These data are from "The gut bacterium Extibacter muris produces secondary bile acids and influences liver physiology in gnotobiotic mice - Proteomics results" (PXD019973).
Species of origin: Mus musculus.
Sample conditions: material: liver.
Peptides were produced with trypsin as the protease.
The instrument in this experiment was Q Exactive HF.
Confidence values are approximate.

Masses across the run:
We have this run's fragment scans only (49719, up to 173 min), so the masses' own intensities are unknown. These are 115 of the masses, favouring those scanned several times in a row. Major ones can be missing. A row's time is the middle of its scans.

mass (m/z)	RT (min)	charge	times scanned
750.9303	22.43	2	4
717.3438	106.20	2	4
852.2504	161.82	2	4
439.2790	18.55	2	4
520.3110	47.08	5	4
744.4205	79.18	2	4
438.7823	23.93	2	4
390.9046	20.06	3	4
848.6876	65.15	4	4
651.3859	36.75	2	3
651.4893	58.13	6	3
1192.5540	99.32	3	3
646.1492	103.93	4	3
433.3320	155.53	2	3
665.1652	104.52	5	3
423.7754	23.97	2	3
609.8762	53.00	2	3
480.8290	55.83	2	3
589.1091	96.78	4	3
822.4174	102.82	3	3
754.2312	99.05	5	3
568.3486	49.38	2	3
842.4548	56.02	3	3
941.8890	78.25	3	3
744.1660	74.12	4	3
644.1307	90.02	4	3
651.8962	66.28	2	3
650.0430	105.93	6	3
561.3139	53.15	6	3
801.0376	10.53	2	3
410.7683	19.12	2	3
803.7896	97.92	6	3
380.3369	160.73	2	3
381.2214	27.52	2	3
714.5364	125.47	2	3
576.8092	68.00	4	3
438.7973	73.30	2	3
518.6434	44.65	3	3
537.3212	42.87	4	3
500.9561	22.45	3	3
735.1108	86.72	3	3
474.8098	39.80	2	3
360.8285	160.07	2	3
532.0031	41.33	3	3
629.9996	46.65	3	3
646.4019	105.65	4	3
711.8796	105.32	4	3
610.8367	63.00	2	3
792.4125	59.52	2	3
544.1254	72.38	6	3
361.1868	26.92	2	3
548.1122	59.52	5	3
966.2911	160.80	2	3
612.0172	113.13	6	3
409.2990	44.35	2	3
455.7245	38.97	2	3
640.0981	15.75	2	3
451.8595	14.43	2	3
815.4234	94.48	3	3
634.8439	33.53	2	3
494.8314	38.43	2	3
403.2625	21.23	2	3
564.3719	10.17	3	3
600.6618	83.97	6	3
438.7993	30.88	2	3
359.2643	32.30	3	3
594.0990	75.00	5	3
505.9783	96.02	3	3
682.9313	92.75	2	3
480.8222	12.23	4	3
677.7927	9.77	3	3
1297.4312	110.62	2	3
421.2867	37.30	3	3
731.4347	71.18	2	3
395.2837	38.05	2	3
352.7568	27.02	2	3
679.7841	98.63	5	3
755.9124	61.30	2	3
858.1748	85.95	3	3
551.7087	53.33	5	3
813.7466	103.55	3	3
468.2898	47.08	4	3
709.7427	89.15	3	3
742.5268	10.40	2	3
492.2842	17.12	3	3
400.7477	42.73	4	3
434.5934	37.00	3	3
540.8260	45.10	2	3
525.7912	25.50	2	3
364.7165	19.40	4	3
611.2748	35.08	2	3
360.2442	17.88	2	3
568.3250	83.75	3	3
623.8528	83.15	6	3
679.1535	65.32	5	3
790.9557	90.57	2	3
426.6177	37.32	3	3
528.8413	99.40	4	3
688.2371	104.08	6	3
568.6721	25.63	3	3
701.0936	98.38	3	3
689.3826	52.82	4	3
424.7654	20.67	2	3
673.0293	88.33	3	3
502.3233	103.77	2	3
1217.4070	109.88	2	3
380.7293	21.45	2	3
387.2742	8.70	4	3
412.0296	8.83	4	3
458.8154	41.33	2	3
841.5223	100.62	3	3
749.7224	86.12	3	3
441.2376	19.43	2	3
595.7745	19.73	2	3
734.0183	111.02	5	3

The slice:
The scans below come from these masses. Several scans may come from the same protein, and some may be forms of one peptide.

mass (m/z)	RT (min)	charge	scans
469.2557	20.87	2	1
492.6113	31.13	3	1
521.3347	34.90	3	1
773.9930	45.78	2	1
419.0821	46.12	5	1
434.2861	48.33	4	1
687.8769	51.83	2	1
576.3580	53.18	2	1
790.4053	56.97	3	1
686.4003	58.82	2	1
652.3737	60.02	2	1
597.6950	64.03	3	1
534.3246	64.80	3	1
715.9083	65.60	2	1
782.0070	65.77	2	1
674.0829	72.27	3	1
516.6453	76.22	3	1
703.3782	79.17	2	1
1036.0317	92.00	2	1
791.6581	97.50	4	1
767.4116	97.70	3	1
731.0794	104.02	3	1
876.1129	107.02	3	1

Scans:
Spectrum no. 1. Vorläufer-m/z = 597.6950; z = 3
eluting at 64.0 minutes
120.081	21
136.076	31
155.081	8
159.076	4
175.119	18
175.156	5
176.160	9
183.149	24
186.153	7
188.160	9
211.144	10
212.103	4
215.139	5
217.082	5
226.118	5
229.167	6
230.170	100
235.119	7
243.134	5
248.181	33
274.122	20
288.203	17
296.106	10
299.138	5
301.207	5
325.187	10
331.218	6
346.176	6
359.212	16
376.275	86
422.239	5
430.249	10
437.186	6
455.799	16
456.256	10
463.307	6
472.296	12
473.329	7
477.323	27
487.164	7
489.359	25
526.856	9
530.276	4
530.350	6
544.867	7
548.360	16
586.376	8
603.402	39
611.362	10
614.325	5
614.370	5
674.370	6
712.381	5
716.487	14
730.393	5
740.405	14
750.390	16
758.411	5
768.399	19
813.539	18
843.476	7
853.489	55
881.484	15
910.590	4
Peptide: IEGRPGASLPPLNLK(tmt)
Estimated probability: 99%
Runners-up: none
Explained peaks:
* 230.170 = cleaved tag
* 376.275 = y1
* 853.489 = a9
* 603.402 = y3
* 489.359 = y2
* 768.399 = b8
* 813.539 = y5
* 455.799 = y6²⁺
* 750.390 = b8-H2O
* 881.484 = b9
* 716.487 = y4
* 740.405 = a8
* 325.187 = int(PLN)
* 456.256 = b4
* 586.376 = y3-NH3
* 243.134 = b2
* 422.239 = int(PPLN)
* 215.139 = a2
* 226.118 = int(PGA)
* 910.590 = y6

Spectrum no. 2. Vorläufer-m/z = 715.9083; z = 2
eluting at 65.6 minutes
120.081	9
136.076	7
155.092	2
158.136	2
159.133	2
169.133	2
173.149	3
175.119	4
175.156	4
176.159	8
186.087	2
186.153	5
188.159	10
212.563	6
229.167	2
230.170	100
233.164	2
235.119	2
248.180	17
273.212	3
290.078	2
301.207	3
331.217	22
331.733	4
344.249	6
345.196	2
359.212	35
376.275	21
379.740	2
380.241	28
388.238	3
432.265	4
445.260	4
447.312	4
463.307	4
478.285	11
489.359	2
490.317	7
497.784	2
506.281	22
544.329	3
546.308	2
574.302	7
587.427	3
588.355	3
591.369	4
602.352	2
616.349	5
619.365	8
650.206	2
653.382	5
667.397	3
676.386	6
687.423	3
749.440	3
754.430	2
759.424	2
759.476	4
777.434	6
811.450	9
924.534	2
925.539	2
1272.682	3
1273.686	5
Peptide: (tmt)-EFLGTYNK(tmt) via the M+1 peak
Estimated probability: 90%
Runners-up: none
Explained peaks:
* 230.170 = cleaved tag
* 359.212 = b1
* 331.217 = a1
* 506.281 = b2
* 376.275 = y1
* 478.285 = a2
* 811.450 = y5
* 120.081 = Imm-F
* 619.365 = b3
* 490.317 = y2
* 136.076 = Imm-Y
* 777.434 = b5
* 676.386 = b4
* 653.382 = y3
* 591.369 = a3
* 749.440 = a5
* 754.430 = y4
* 925.539 = y6 iso1
* 924.534 = y6
* 759.424 = b5-H2O

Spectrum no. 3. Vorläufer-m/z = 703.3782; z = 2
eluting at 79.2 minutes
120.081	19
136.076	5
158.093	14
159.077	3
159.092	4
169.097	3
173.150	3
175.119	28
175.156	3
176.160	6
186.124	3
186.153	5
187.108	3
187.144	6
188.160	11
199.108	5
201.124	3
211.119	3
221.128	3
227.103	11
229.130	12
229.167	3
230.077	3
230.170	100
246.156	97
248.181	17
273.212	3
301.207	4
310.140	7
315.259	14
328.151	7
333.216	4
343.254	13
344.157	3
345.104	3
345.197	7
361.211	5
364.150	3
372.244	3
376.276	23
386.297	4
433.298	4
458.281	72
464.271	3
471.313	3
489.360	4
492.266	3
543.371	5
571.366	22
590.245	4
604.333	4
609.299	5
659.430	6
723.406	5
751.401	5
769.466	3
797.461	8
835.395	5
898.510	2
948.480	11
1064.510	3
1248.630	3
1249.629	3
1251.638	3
Peptide: (tmt)-IDLPETFDAR
Estimated probability: 99%
Runners-up: none
Explained peaks:
* 230.170 = cleaved tag
* 246.156 = y2
* 458.281 = b2
* 175.119 = y1
* 571.366 = b3
* 120.081 = Imm-F
* 315.259 = a1
* 158.093 = y1-NH3
* 343.254 = b1
* 229.130 = y2-NH3
* 948.480 = y8
* 227.103 = int(PE)
* 797.461 = b5
* 328.151 = int(PET)
* 310.140 = int(PET-H2O)
* 199.108 = int(PE-CO)
* 835.395 = y7
* 543.371 = a3
* 609.299 = y5
* 590.245 = int(PETFD)
* 364.150 = int(TFD)
* 769.466 = a5
* 344.157 = y3-NH3
* 898.510 = b6

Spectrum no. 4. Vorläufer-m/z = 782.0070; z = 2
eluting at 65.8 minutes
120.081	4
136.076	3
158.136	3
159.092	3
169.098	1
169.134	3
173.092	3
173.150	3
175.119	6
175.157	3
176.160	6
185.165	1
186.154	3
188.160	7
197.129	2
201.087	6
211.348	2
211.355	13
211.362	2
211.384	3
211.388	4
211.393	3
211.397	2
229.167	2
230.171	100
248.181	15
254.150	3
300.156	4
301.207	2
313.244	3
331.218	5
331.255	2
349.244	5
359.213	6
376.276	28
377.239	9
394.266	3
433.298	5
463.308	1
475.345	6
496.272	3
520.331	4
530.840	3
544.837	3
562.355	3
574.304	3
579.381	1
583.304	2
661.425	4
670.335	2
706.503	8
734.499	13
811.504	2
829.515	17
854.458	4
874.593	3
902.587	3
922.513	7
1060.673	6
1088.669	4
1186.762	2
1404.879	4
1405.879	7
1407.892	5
Peptide: (tmt)-FK(tmt)PAWVK(tmt)
Estimated probability: 99%
Runners-up: none
Explained peaks:
* 230.171 = cleaved tag
* 376.276 = y1
* 829.515 = y5
* 734.499 = b2
* 377.239 = b1
* 706.503 = a2
* 1060.673 = a5
* 475.345 = y2
* 349.244 = a1
* 1088.669 = b5
* 661.425 = y3
* 120.081 = Imm-F
* 902.587 = b4
* 159.092 = Imm-W
* 874.593 = a4
* 544.837 = b5²⁺

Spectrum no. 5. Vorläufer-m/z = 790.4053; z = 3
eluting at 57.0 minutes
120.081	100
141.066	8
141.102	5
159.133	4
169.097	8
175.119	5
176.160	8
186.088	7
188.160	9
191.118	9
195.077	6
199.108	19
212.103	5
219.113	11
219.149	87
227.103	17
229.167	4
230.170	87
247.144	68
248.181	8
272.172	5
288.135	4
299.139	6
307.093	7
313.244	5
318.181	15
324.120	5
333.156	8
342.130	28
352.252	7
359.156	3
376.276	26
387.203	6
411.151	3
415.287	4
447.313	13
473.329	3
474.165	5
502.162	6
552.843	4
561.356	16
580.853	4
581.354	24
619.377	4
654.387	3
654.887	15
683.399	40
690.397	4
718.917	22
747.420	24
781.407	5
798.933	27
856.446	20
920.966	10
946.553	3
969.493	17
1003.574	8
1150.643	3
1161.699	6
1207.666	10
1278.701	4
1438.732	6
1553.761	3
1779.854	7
Peptide: no peptide assigned

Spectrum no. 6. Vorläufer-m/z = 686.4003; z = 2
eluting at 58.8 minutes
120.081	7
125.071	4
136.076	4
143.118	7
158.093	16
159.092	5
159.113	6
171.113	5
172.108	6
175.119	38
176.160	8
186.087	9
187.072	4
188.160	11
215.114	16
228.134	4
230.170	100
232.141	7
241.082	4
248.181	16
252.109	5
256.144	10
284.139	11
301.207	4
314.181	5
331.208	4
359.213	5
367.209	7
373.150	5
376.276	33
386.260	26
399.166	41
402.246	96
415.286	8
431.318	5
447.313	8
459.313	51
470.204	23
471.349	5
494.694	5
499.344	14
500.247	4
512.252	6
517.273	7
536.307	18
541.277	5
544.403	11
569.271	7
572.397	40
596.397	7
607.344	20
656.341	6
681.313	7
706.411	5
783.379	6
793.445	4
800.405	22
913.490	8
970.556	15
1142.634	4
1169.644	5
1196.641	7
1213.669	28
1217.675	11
Peptide: TK(tmt)LPWDAVGR
Estimated probability: 99%
Runners-up: none
Explained peaks:
* 230.170 = cleaved tag
* 402.246 = y4
* 459.313 = b2
* 399.166 = int(PWD)
* 572.397 = b3
* 175.119 = y1
* 470.204 = int(PWDA)
* 800.405 = y7
* 158.093 = y1-NH3
* 215.114 = y2-NH3
* 970.556 = b6
* 544.403 = a3
* 913.490 = y8
* 517.273 = y5
* 569.271 = int(PWDAV)
* 232.141 = y2
* 783.379 = y7-NH3
* 512.252 = int(LPWD)
* 373.150 = int(WDA)
* 159.092 = Imm-W
* 431.318 = a2
* 314.181 = y3-NH3
* 331.208 = y3
* 500.247 = y5-NH3
* 228.134 = int(AVG)

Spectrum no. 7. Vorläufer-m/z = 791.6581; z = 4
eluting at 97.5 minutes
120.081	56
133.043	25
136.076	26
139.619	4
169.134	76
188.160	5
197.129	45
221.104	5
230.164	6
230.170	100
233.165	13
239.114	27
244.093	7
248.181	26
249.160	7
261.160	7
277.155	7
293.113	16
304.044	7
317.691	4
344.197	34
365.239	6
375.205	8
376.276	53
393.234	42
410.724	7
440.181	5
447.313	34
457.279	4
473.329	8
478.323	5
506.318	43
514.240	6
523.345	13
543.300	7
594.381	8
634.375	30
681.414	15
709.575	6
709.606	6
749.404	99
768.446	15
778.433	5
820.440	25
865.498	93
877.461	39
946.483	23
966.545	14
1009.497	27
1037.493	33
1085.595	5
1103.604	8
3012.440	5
Peptide: (tmt)-YLQDAGC(cam)PVFLYEFQHTPSSFAK(tmt)
Estimated probability: 99%
Runners-up: none
Explained peaks:
* 230.170 = cleaved tag
* 749.404 = b4
* 865.498 = y6
* 169.134 = int(PV-CO)
* 120.081 = Imm-F
* 376.276 = y1
* 197.129 = int(PV)
* 506.318 = b2
* 393.234 = b1
* 877.461 = b6
* 447.313 = y2
* 344.197 = int(PVF)
* 1037.493 = b7
* 634.375 = b3
* 1009.497 = a7
* 239.114 = int(HT)
* 136.076 = Imm-Y
* 820.440 = b5
* 133.043 = Imm-C(cam)
* 293.113 = int(YE)
* 768.446 = y5
* 681.414 = y4
* 966.545 = y7
* 233.165 = int(FL-CO)
* 594.381 = y3
* 1103.604 = y8
* 543.300 = y8-H2O²⁺
* 249.160 = int(LY-CO)
* 261.160 = int(FL)
* 277.155 = int(LY)
* 244.093 = int(QD)
* 514.240 = int(FQHT)
* 365.239 = a1
* 440.181 = int(YEF)
* 478.323 = a2
* 1085.595 = y8-H2O
* 221.104 = int(HT-H2O)
* 457.279 = int(PVFL)

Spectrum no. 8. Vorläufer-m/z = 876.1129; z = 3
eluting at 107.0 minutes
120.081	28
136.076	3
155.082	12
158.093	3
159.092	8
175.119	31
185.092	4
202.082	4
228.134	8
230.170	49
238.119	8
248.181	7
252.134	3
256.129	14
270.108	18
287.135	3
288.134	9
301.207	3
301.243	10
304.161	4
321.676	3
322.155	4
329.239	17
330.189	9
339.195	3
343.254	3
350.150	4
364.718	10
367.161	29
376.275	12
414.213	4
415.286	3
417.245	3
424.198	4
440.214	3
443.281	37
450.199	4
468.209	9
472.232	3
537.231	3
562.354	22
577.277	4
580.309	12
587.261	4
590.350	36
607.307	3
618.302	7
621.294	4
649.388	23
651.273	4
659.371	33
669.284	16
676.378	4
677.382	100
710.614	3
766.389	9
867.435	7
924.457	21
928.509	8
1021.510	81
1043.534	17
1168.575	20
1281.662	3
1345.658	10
Peptide: (tmt)-VNFSPPGDTSNLFPGTWYLER
Estimated probability: 99%
Runners-up: none
Explained peaks:
* 677.382 = b4
* 1021.510 = y8
* 230.170 = cleaved tag
* 443.281 = b2
* 590.350 = b3
* 659.371 = b4-H2O
* 175.119 = y1
* 367.161 = int(PPGD)
* 120.081 = Imm-F
* 649.388 = a4
* 562.354 = a3
* 924.457 = y7
* 1168.575 = y9
* 270.108 = int(PGD)
* 1043.534 = b8
* 329.239 = b1
* 256.129 = int(PGT)
* 580.309 = y4
* 155.082 = int(PG)
* 301.243 = a1
* 1345.658 = b11
* 766.389 = y5
* 468.209 = int(PPGDT)
* 288.134 = int(TW)
* 159.092 = Imm-W
* 238.119 = int(PGT-H2O)
* 228.134 = int(NL)
* 928.509 = b7
* 867.435 = y6
* 322.155 = int(WY-CO)
* 202.082 = int(SN)
* 350.150 = int(WY)
* 304.161 = y2
* 185.092 = int(SP)
* 1281.662 = y10
* 417.245 = y3
* 415.286 = a2
* 287.135 = y2-NH3
* 252.134 = int(PPG)
* 158.093 = y1-NH3
* 136.076 = Imm-Y

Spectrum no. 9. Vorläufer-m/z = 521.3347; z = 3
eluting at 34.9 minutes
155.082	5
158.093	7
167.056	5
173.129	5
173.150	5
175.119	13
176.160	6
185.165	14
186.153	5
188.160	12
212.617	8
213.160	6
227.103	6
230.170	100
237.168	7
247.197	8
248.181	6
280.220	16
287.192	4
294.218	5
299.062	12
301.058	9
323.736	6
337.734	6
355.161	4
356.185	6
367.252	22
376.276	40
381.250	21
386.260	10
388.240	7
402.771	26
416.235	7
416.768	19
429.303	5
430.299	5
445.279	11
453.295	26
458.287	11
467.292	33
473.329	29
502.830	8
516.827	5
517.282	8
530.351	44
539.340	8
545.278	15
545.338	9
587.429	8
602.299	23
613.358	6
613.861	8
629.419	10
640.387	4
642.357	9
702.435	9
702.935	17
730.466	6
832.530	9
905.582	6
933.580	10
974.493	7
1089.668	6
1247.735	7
Peptide: (tmt)-K(tmt)SSATVGPK(tmt)
Estimated probability: 99%
Runners-up: none
Explained peaks:
* 230.170 = cleaved tag
* 530.351 = y3
* 376.276 = y1
* 467.292 = b5²⁺
* 473.329 = y2
* 381.250 = b3²⁺
* 416.768 = b4²⁺
* 458.287 = b5-H2O²⁺
* 933.580 = b5
* 629.419 = y4
* 832.530 = b4
* 545.338 = b7²⁺
* 587.429 = b1
* 237.168 = y2²⁺
* 730.466 = y5
* 1089.668 = b7
* 905.582 = a5
* 337.734 = b2²⁺
* 516.827 = b6²⁺
* 294.218 = b1²⁺

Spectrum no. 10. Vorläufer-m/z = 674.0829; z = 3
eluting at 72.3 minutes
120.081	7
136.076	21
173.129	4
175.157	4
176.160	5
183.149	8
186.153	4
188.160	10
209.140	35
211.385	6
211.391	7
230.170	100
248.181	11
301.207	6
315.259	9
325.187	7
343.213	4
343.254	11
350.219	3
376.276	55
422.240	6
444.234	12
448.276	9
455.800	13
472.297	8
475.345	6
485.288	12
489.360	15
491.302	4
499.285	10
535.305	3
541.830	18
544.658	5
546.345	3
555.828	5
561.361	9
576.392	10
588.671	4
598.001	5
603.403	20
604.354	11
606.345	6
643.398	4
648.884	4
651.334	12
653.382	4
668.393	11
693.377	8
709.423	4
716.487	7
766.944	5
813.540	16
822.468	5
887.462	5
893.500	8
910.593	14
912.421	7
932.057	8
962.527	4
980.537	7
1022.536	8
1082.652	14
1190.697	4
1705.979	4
Compared with scan 1, this peptide measures about 229.16 Da heavier. Shared peaks include scan 1's y1, y2, y3, y4, y5, y6 and y6²⁺. Moved by the same mass: scan 1's b2 to 472.297.
Peptide: (tmt)-IEGRPGASLPPLNLK(tmt)
Estimated probability: 99%
Runners-up: none
Explained peaks:
* 230.170 = cleaved tag
* 376.276 = y1
* 603.403 = y3
* 813.540 = y5
* 489.360 = y2
* 910.593 = y6
* 455.800 = y6²⁺
* 343.254 = b1
* 668.393 = b4-NH3
* 604.354 = b10²⁺
* 499.285 = b8²⁺
* 315.259 = a1
* 893.500 = b7-NH3
* 472.297 = b2
* 716.487 = y4
* 980.537 = b8-NH3
* 325.187 = int(PLN)
* 422.240 = int(PPLN)
* 822.468 = b6-NH3
* 555.828 = b9²⁺
* 709.423 = b12²⁺
* 343.213 = b4²⁺

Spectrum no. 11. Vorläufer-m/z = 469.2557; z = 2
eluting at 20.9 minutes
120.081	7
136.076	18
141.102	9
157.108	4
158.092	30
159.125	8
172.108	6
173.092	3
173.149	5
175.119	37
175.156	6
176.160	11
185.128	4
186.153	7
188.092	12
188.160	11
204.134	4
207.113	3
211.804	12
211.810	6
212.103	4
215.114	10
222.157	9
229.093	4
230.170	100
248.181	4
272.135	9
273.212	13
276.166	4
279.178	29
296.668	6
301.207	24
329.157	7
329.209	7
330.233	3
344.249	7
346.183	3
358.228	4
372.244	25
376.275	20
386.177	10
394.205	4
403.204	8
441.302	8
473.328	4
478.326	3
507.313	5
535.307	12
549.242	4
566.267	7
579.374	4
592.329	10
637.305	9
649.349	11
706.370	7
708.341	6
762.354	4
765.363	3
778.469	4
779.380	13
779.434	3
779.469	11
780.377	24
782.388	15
Peptide: (tmt)-AAYGGGGR
Estimated probability: 99%
Runners-up: none
Explained peaks:
* 230.170 = cleaved tag
* 175.119 = y1
* 158.092 = y1-NH3
* 372.244 = b2
* 301.207 = b1
* 136.076 = Imm-Y
* 273.212 = a1
* 535.307 = b3
* 649.349 = b5
* 215.114 = y2-NH3
* 386.177 = y5-NH3
* 592.329 = b4
* 272.135 = y3-NH3
* 637.305 = y7
* 403.204 = y5
* 329.157 = y4-NH3
* 344.249 = a2
* 566.267 = y6
* 706.370 = b6
* 507.313 = a3
* 157.108 = y1-H2O
* 229.093 = int(GGGG)
* 549.242 = y6-NH3
* 346.183 = y4

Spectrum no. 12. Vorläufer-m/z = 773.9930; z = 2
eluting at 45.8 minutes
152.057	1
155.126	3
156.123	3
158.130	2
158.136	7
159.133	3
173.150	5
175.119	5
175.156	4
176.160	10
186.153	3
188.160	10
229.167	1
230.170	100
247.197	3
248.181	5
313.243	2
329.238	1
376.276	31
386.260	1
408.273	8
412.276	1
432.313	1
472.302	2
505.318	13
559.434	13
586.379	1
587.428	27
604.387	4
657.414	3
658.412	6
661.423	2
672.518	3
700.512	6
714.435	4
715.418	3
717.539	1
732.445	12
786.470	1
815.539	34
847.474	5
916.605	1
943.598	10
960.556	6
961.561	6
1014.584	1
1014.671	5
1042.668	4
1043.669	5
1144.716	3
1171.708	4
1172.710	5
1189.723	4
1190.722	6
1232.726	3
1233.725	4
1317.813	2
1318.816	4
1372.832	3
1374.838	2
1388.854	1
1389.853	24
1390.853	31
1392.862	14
Peptide: (tmt)-K(tmt)LDQVEK(tmt)
Estimated probability: 99%
Runners-up: none
Explained peaks:
* 230.170 = cleaved tag
* 815.539 = b3
* 376.276 = y1
* 587.428 = b1
* 505.318 = y2
* 559.434 = a1
* 732.445 = y4
* 943.598 = b4
* 961.561 = y6 iso1
* 960.556 = y6
* 700.512 = b2
* 1014.671 = a5
* 1172.710 = b6 iso1
* 847.474 = y5
* 1171.708 = b6
* 714.435 = y4-H2O
* 604.387 = y3
* 1042.668 = b5
* 715.418 = y4-NH3
* 672.518 = a2
* 472.302 = b4²⁺
* 586.379 = y3-H2O

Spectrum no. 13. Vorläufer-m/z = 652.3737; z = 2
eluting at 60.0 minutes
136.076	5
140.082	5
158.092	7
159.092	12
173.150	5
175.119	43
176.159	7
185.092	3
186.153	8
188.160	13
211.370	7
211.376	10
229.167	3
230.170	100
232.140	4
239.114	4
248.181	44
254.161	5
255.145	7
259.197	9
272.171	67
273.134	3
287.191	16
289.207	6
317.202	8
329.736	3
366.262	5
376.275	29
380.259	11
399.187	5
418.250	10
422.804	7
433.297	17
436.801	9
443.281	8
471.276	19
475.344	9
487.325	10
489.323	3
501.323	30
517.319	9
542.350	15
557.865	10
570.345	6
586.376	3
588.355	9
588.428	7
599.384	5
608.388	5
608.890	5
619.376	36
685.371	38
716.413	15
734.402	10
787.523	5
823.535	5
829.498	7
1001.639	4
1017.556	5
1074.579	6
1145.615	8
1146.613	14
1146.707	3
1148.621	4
Peptide: (tmt)-GPSVDWGK(tmt)
Estimated probability: 99%
Runners-up: none
Explained peaks:
* 230.170 = cleaved tag
* 685.371 = b5
* 619.376 = y3
* 376.275 = y1
* 471.276 = b3
* 433.297 = y2
* 287.191 = b1
* 542.350 = a4
* 159.092 = Imm-W
* 734.402 = y4
* 259.197 = a1
* 443.281 = a3
* 570.345 = b4
* 399.187 = int(PSVD)
* 1017.556 = y7
Probably mixed in: (tmt)-STVAQLVK(tmt) [z=2] - b2 418.250, y2 475.344, b3 517.319, b4 588.355, y3 588.428, b5 716.413, y5 787.523, b6 829.498

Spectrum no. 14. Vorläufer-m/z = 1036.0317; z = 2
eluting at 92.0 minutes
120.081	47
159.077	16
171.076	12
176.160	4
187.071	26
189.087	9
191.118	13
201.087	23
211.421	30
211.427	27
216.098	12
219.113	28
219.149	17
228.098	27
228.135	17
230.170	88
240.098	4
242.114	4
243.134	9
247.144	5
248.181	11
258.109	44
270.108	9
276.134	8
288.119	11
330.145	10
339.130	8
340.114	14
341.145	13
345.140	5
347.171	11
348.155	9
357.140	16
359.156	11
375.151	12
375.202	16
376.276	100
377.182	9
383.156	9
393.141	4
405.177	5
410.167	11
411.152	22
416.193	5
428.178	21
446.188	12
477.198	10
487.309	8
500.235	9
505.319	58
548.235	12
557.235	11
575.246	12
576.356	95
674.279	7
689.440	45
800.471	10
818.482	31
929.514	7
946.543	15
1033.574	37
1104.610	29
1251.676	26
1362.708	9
Peptide: STGEAFVQFASQEIAEK(tmt)
Estimated probability: 99%
Runners-up: none
Explained peaks:
* 376.276 = y1
* 576.356 = y3
* 230.170 = cleaved tag
* 505.319 = y2
* 120.081 = Imm-F
* 689.440 = y4
* 258.109 = int(QE)
* 1033.574 = y7
* 818.482 = y5
* 1104.610 = y8
* 219.113 = int(AF)
* 228.098 = b3-H2O
* 1251.676 = y9
* 187.071 = int(GE)
* 201.087 = int(EA)
* 428.178 = b5-H2O
* 219.149 = int(FV-CO)
* 228.135 = int(VQ)
* 375.202 = int(FVQ)
* 357.140 = b4-H2O
* 159.077 = int(TG)
* 946.543 = y6
* 191.118 = int(AF-CO)
* 446.188 = b5
* 375.151 = b4
* 171.076 = b2-H2O
* 216.098 = int(SQ)
* 575.246 = b6-H2O
* 347.171 = int(QFA)
* 288.119 = int(TGE)
* 359.156 = int(TGEA)
* 330.145 = int(EAF-H2O)
* 800.471 = y5-H2O
* 1362.708 = y10-NH3
* 189.087 = b2
* 243.134 = int(EI)
* 348.155 = int(EAF)
* 270.108 = int(TGE-H2O)
* 276.134 = int(QF)
* 487.309 = y2-H2O
* 929.514 = y6-NH3
* 405.177 = int(GEAF)
* 345.140 = int(SQE)
* 247.144 = int(FV)
* 240.098 = int(QE-H2O)

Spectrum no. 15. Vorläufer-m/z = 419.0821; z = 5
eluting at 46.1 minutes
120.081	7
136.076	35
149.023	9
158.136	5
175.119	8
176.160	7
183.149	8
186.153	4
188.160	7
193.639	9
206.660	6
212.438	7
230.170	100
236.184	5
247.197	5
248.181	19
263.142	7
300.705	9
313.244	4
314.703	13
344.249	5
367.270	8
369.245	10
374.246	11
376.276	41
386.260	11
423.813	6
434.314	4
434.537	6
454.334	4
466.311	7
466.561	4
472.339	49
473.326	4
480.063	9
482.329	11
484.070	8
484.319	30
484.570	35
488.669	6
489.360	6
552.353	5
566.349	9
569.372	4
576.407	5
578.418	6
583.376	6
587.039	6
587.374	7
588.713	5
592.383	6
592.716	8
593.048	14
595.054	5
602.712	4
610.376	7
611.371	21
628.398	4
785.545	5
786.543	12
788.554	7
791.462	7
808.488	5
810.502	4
Peptide: (tmt)-RLEYK(tmt)PIK(tmt)K(tmt)
Estimated probability: 99%
Runners-up: none
Explained peaks:
* 230.170 = cleaved tag
* 472.339 = y4²⁺
* 376.276 = y1
* 136.076 = Imm-Y
* 611.371 = b3-NH3
* 314.703 = b3²⁺
* 482.329 = b2-NH3
* 566.349 = b5-NH3²⁺
* 193.639 = b1²⁺
* 367.270 = y2²⁺
* 791.462 = b4
* 423.813 = y3²⁺
* 488.669 = y6³⁺
* 628.398 = b3
* 569.372 = y8³⁺
* 434.314 = y5³⁺

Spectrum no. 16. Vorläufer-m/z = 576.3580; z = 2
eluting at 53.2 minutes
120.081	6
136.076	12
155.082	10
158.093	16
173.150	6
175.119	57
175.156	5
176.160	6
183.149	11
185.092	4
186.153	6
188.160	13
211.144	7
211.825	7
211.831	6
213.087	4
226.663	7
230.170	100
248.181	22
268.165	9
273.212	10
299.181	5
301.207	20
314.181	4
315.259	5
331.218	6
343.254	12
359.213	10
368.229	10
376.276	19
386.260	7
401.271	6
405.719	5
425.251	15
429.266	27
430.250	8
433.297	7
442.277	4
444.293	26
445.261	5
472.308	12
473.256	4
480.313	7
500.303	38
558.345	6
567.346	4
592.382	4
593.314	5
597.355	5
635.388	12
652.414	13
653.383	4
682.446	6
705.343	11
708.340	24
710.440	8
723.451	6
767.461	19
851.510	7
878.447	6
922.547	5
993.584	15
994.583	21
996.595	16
Peptide: (tmt)-AQAPLGPLR
Estimated probability: 99%
Runners-up: none
Explained peaks:
* 230.170 = cleaved tag
* 175.119 = y1
* 500.303 = b3
* 429.266 = b2
* 301.207 = b1
* 767.461 = b6
* 158.093 = y1-NH3
* 425.251 = y4-NH3
* 652.414 = y6
* 635.388 = y6-NH3
* 472.308 = a3
* 273.212 = a1
* 368.229 = y3-NH3
* 268.165 = int(PLG)
* 710.440 = b5
* 851.510 = y8
* 723.451 = y7
* 682.446 = a5
* 401.271 = a2
* 597.355 = b4
* 442.277 = y4

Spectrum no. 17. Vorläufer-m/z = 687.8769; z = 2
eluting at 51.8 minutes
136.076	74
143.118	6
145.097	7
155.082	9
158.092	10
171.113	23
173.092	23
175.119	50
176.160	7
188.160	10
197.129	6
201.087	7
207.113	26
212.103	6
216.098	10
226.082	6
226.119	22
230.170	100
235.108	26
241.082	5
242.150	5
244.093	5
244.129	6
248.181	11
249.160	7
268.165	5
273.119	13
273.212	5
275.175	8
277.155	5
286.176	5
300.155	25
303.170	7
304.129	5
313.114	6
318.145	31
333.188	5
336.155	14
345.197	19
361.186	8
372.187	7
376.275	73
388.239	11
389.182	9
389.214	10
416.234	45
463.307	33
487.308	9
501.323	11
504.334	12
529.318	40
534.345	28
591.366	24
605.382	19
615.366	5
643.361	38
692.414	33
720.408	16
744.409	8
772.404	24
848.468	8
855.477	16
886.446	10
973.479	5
Peptide: YATALYSAASK(tmt)
Estimated probability: 99%
Runners-up: none
Explained peaks:
* 230.170 = cleaved tag
* 136.076 = Imm-Y
* 376.275 = y1
* 463.307 = y2
* 692.414 = y5
* 318.145 = b3-H2O
* 534.345 = y3
* 207.113 = a2
* 235.108 = b2
* 226.119 = int(ATA-H2O)
* 605.382 = y4
* 855.477 = y6
* 336.155 = b3
* 389.182 = b4-H2O
* 244.129 = int(ATA)
* 286.176 = int(TAL)
* 268.165 = int(TAL-H2O)

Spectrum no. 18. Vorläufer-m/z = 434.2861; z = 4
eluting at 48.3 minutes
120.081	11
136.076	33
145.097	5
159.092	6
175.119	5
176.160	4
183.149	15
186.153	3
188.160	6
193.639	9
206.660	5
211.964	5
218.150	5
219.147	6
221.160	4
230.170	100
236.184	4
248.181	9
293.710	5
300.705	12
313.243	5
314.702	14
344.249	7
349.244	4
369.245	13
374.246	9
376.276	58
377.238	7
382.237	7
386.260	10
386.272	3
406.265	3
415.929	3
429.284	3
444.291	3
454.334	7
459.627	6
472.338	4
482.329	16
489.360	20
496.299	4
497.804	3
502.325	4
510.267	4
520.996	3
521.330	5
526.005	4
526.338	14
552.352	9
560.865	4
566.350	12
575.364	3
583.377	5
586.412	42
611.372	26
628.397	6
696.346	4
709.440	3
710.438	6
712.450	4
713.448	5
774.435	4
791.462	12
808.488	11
Relative to scan 15, the neutral mass is about 357.26 Da lighter. Shared peaks include that scan's b1²⁺, b3, b3²⁺, b4 and y1. Shifted by that mass, divided by the ion's charge: that scan's y4²⁺ to 293.710 (y3²⁺ here).
Peptide: (tmt)-RLEYK(tmt)PIK(tmt)
Estimated probability: 99%
Runners-up: none
Explained peaks:
* 230.170 = cleaved tag
* 376.276 = y1
* 586.412 = y3
* 136.076 = Imm-Y
* 611.372 = b3-NH3
* 489.360 = y2
* 482.329 = b2-NH3
* 314.702 = b3²⁺
* 566.350 = b5-NH3²⁺
* 791.462 = b4
* 193.639 = b1²⁺
* 628.397 = b3
* 521.330 = int(YK(tmt))
* 293.710 = y3²⁺
* 774.435 = b4-NH3
* 472.338 = y4²⁺
* 415.929 = b6³⁺
* 386.272 = b1

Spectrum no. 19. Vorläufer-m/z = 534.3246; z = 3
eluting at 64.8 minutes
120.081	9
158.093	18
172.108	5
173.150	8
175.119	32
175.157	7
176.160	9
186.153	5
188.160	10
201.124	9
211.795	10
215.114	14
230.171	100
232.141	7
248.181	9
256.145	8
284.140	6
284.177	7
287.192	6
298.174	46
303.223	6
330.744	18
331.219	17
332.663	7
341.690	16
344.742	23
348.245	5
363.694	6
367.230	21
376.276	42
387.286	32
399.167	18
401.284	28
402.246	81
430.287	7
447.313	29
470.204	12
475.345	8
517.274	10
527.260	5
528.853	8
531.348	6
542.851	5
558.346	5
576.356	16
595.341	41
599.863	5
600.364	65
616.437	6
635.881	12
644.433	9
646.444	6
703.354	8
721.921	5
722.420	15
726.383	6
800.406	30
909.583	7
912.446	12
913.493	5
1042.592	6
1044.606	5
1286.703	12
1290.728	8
Compared with scan 6, this peptide measures about 229.17 Da heavier. Shared peaks include that scan's y1, y2, y4, y5, y7 and y8.
Peptide: (tmt)-TK(tmt)LPWDAVGR
Estimated probability: 99%
Runners-up: none
Explained peaks:
* 230.171 = cleaved tag
* 402.246 = y4
* 600.364 = b6²⁺
* 175.119 = y1
* 800.406 = y7
* 401.284 = b3²⁺
* 344.742 = b2²⁺
* 158.093 = y1-NH3
* 399.167 = int(PWD)
* 331.219 = b1
* 215.114 = y2-NH3
* 635.881 = b7²⁺
* 470.204 = int(PWDA)
* 517.274 = y5
* 703.354 = y6
* 232.141 = y2
* 303.223 = a1
* 542.851 = b5²⁺
* 913.493 = y8
Probably mixed in: (tmt)-HLDMADLEAK(tmt) [z=3] - y1 376.276, y2 447.313, y3 576.356, b3 595.341, b4 726.383, b6 912.446

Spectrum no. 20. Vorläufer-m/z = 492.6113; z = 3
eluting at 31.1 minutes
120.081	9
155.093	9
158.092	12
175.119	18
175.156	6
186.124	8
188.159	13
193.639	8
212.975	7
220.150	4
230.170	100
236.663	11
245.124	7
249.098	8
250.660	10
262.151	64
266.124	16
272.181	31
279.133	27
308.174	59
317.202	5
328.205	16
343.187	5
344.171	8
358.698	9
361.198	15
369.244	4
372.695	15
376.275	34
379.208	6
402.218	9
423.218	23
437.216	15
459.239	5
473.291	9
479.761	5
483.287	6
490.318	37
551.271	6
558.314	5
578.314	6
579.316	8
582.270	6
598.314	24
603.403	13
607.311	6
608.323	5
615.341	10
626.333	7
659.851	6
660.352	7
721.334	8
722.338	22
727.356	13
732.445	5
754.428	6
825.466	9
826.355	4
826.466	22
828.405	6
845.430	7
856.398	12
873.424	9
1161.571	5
Peptide: (tmt)-RNDEELNK(tmt)
Estimated probability: 99%
Runners-up: none
Explained peaks:
* 230.170 = cleaved tag
* 308.174 = b3²⁺
* 490.318 = y2
* 376.275 = y1
* 598.314 = b3-NH3
* 437.216 = b5²⁺
* 372.695 = b4²⁺
* 603.403 = y3
* 727.356 = b4-NH3
* 856.398 = b5-NH3
* 615.341 = b3
* 250.660 = b2²⁺
* 873.424 = b5
* 473.291 = y2-NH3
* 193.639 = b1²⁺
* 845.430 = a5
* 483.287 = b2-NH3
* 732.445 = y4

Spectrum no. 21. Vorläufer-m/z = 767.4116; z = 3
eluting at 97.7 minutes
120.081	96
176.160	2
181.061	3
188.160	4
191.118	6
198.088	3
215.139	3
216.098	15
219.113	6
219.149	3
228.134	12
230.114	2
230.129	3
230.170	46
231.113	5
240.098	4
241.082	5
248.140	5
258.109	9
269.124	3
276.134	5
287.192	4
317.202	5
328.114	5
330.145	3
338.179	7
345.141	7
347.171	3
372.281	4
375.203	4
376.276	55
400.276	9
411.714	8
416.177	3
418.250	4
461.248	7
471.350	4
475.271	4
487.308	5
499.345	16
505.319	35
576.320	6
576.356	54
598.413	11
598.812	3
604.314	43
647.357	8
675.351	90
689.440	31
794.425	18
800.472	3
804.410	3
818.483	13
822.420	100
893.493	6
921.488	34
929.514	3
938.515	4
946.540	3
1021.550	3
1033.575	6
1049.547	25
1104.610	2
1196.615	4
Compared with scan 14, this peptide measures about 229.16 Da heavier. The peaks in common include that scan's y1, y2, y3, y4, y5, y6, y7 and y8. Moved by the same mass: that scan's b2 to 418.250, b4 to 604.314, b5 to 675.351.
Peptide: (tmt)-STGEAFVQFASQEIAEK(tmt)
Estimated probability: 99%
Runners-up: none
Explained peaks:
* 822.420 = b6
* 120.081 = Imm-F
* 675.351 = b5
* 376.276 = y1
* 576.356 = y3
* 230.170 = cleaved tag
* 604.314 = b4
* 505.319 = y2
* 921.488 = b7
* 689.440 = y4
* 1049.547 = b8
* 794.425 = a6
* 216.098 = int(SQ)
* 818.483 = y5
* 228.134 = int(VQ)
* 258.109 = int(QE)
* 647.357 = a5
* 345.141 = int(SQE)
* 1033.575 = y7
* 219.113 = int(AF)
* 191.118 = int(AF-CO)
* 893.493 = a7
* 576.320 = a4
* 487.308 = y2-H2O
* 276.134 = int(QF)
* 317.202 = b1
* 248.140 = int(QF-CO)
* 475.271 = b3
* 418.250 = b2
* 375.203 = int(FVQ)
* 240.098 = int(QE-H2O)
* 1196.615 = b9
* 800.472 = y5-H2O
* 347.171 = int(QFA)
* 946.540 = y6
* 804.410 = b6-H2O
* 929.514 = y6-NH3
* 1021.550 = a8
* 198.088 = int(SQ-H2O)
* 416.177 = int(ASQE)
* 1104.610 = y8
* 230.114 = int(QE-CO)

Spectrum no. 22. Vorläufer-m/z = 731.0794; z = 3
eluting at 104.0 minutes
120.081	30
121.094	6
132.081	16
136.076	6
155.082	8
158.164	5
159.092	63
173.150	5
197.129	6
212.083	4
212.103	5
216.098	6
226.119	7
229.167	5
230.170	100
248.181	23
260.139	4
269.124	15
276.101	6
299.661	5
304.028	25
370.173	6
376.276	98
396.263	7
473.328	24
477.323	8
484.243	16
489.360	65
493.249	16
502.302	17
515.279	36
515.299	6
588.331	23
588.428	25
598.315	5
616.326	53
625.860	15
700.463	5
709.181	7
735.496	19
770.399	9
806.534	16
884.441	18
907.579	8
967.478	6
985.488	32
Peptide: (tmt)-GGGNTPGNTWLTAFVLK(tmt)
Estimated probability: 99%
Runners-up: none
Explained peaks:
* 230.170 = cleaved tag
* 376.276 = y1
* 489.360 = y2
* 159.092 = Imm-W
* 616.326 = b5
* 515.279 = b4
* 985.488 = b9
* 120.081 = Imm-F
* 588.428 = y3
* 588.331 = a5
* 735.496 = y4
* 884.441 = b8
* 806.534 = y5
* 269.124 = int(PGN)
* 770.399 = b7
* 155.082 = int(PG)
* 907.579 = y6
* 216.098 = int(NT)
* 370.173 = int(GNTP)
* 967.478 = b9-H2O
* 598.315 = b5-H2O

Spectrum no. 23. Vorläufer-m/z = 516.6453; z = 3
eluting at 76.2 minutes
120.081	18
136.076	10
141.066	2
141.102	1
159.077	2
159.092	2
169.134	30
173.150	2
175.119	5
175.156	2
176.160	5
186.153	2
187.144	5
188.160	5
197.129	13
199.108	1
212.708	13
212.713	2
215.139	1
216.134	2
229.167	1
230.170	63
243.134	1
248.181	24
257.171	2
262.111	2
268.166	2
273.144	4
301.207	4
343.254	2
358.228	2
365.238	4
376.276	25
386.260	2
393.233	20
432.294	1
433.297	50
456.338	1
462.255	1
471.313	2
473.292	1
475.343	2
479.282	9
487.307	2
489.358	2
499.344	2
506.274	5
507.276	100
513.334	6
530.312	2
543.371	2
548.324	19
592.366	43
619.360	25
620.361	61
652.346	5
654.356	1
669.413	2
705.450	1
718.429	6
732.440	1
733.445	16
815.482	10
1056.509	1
Peptide: (tmt)-YNILPVADGK(tmt)
Estimated probability: 99%
Runners-up: none
Explained peaks:
* 507.276 = b2
* 230.170 = cleaved tag
* 620.361 = b3
* 433.297 = y2
* 592.366 = a3
* 169.134 = int(PV-CO)
* 619.360 = y4
* 376.276 = y1
* 393.233 = b1
* 548.324 = y3
* 733.445 = b4
* 197.129 = int(PV)
* 815.482 = y6
* 136.076 = Imm-Y
* 479.282 = a2
* 718.429 = y5
* 365.238 = a1
* 268.166 = int(PVA)
* 530.312 = y3-H2O
* 705.450 = a4

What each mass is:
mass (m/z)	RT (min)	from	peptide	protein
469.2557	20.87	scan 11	(tmt)-AAYGGGGR	Pc
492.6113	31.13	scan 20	(tmt)-RNDEELNK(tmt)	H2ax (or a close relative)
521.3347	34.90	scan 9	(tmt)-K(tmt)SSATVGPK(tmt)	H2ax
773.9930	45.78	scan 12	(tmt)-K(tmt)LDQVEK(tmt)	Atp5po
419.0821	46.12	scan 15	(tmt)-RLEYK(tmt)PIK(tmt)K(tmt)	Pc
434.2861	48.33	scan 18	(tmt)-RLEYK(tmt)PIK(tmt)	Pc
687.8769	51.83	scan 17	YATALYSAASK(tmt)	Atp5po
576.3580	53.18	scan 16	(tmt)-AQAPLGPLR	Ces3a
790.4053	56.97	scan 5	no label	-
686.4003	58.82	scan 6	TK(tmt)LPWDAVGR	Hmgcs2
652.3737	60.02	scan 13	(tmt)-GPSVDWGK(tmt)	Ugp2
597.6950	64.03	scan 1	IEGRPGASLPPLNLK(tmt)	Pc
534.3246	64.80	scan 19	(tmt)-TK(tmt)LPWDAVGR	Hmgcs2
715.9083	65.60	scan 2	(tmt)-EFLGTYNK(tmt) via the M+1 peak	Timm9
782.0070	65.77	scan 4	(tmt)-FK(tmt)PAWVK(tmt)	Ces3a (or a close relative)
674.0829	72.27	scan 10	(tmt)-IEGRPGASLPPLNLK(tmt)	Pc
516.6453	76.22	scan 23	(tmt)-YNILPVADGK(tmt)	Pzp
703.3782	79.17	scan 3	(tmt)-IDLPETFDAR	Ctsb
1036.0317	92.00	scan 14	STGEAFVQFASQEIAEK(tmt)	Hnrnph1 (or a close relative)
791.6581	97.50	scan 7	(tmt)-YLQDAGC(cam)PVFLYEFQHTPSSFAK(tmt)	Ces3a
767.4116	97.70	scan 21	(tmt)-STGEAFVQFASQEIAEK(tmt)	Hnrnph1 (or a close relative)
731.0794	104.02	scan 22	(tmt)-GGGNTPGNTWLTAFVLK(tmt)	Pzp
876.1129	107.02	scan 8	(tmt)-VNFSPPGDTSNLFPGTWYLER	Hmgcs2

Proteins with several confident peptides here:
- Scans 1, 10, 11, 15 and 18: 4 peptides of Pyruvate carboxylase, mitochondrial (Pc, Q05920). These scans cover residues 31-39, 195-202 and 974-988 of its 1178 residues.
- Scans 4, 7 and 16: 3 peptides of Carboxylesterase 3A (Ces3a, Q63880). These scans cover residues 69-77 and 428-457 of its 571 residues. 1 of the peptides could also come from a close relative.
- Scans 6, 8 and 19: 2 peptides of Hydroxymethylglutaryl-CoA synthase, mitochondrial (Hmgcs2, P54869). These scans cover residues 117-126 and 474-494 of its 508 residues.
- Scans 9 and 20: 2 peptides of Histone H2AX (H2ax, P27661). These scans cover residues 89-96 and 120-128 of its 143 residues. 1 of the peptides could also come from a close relative.
- Scans 12 and 17: 2 peptides of ATP synthase peripheral stalk subunit OSCP, mitochondrial (Atp5po, Q9DB20). These scans cover residues 41-51 and 54-60 of its 213 residues.
- Scans 22 and 23: 2 peptides of Pregnancy zone protein (Pzp, Q61838). These scans cover residues 1044-1060 and 1348-1357 of its 1495 residues.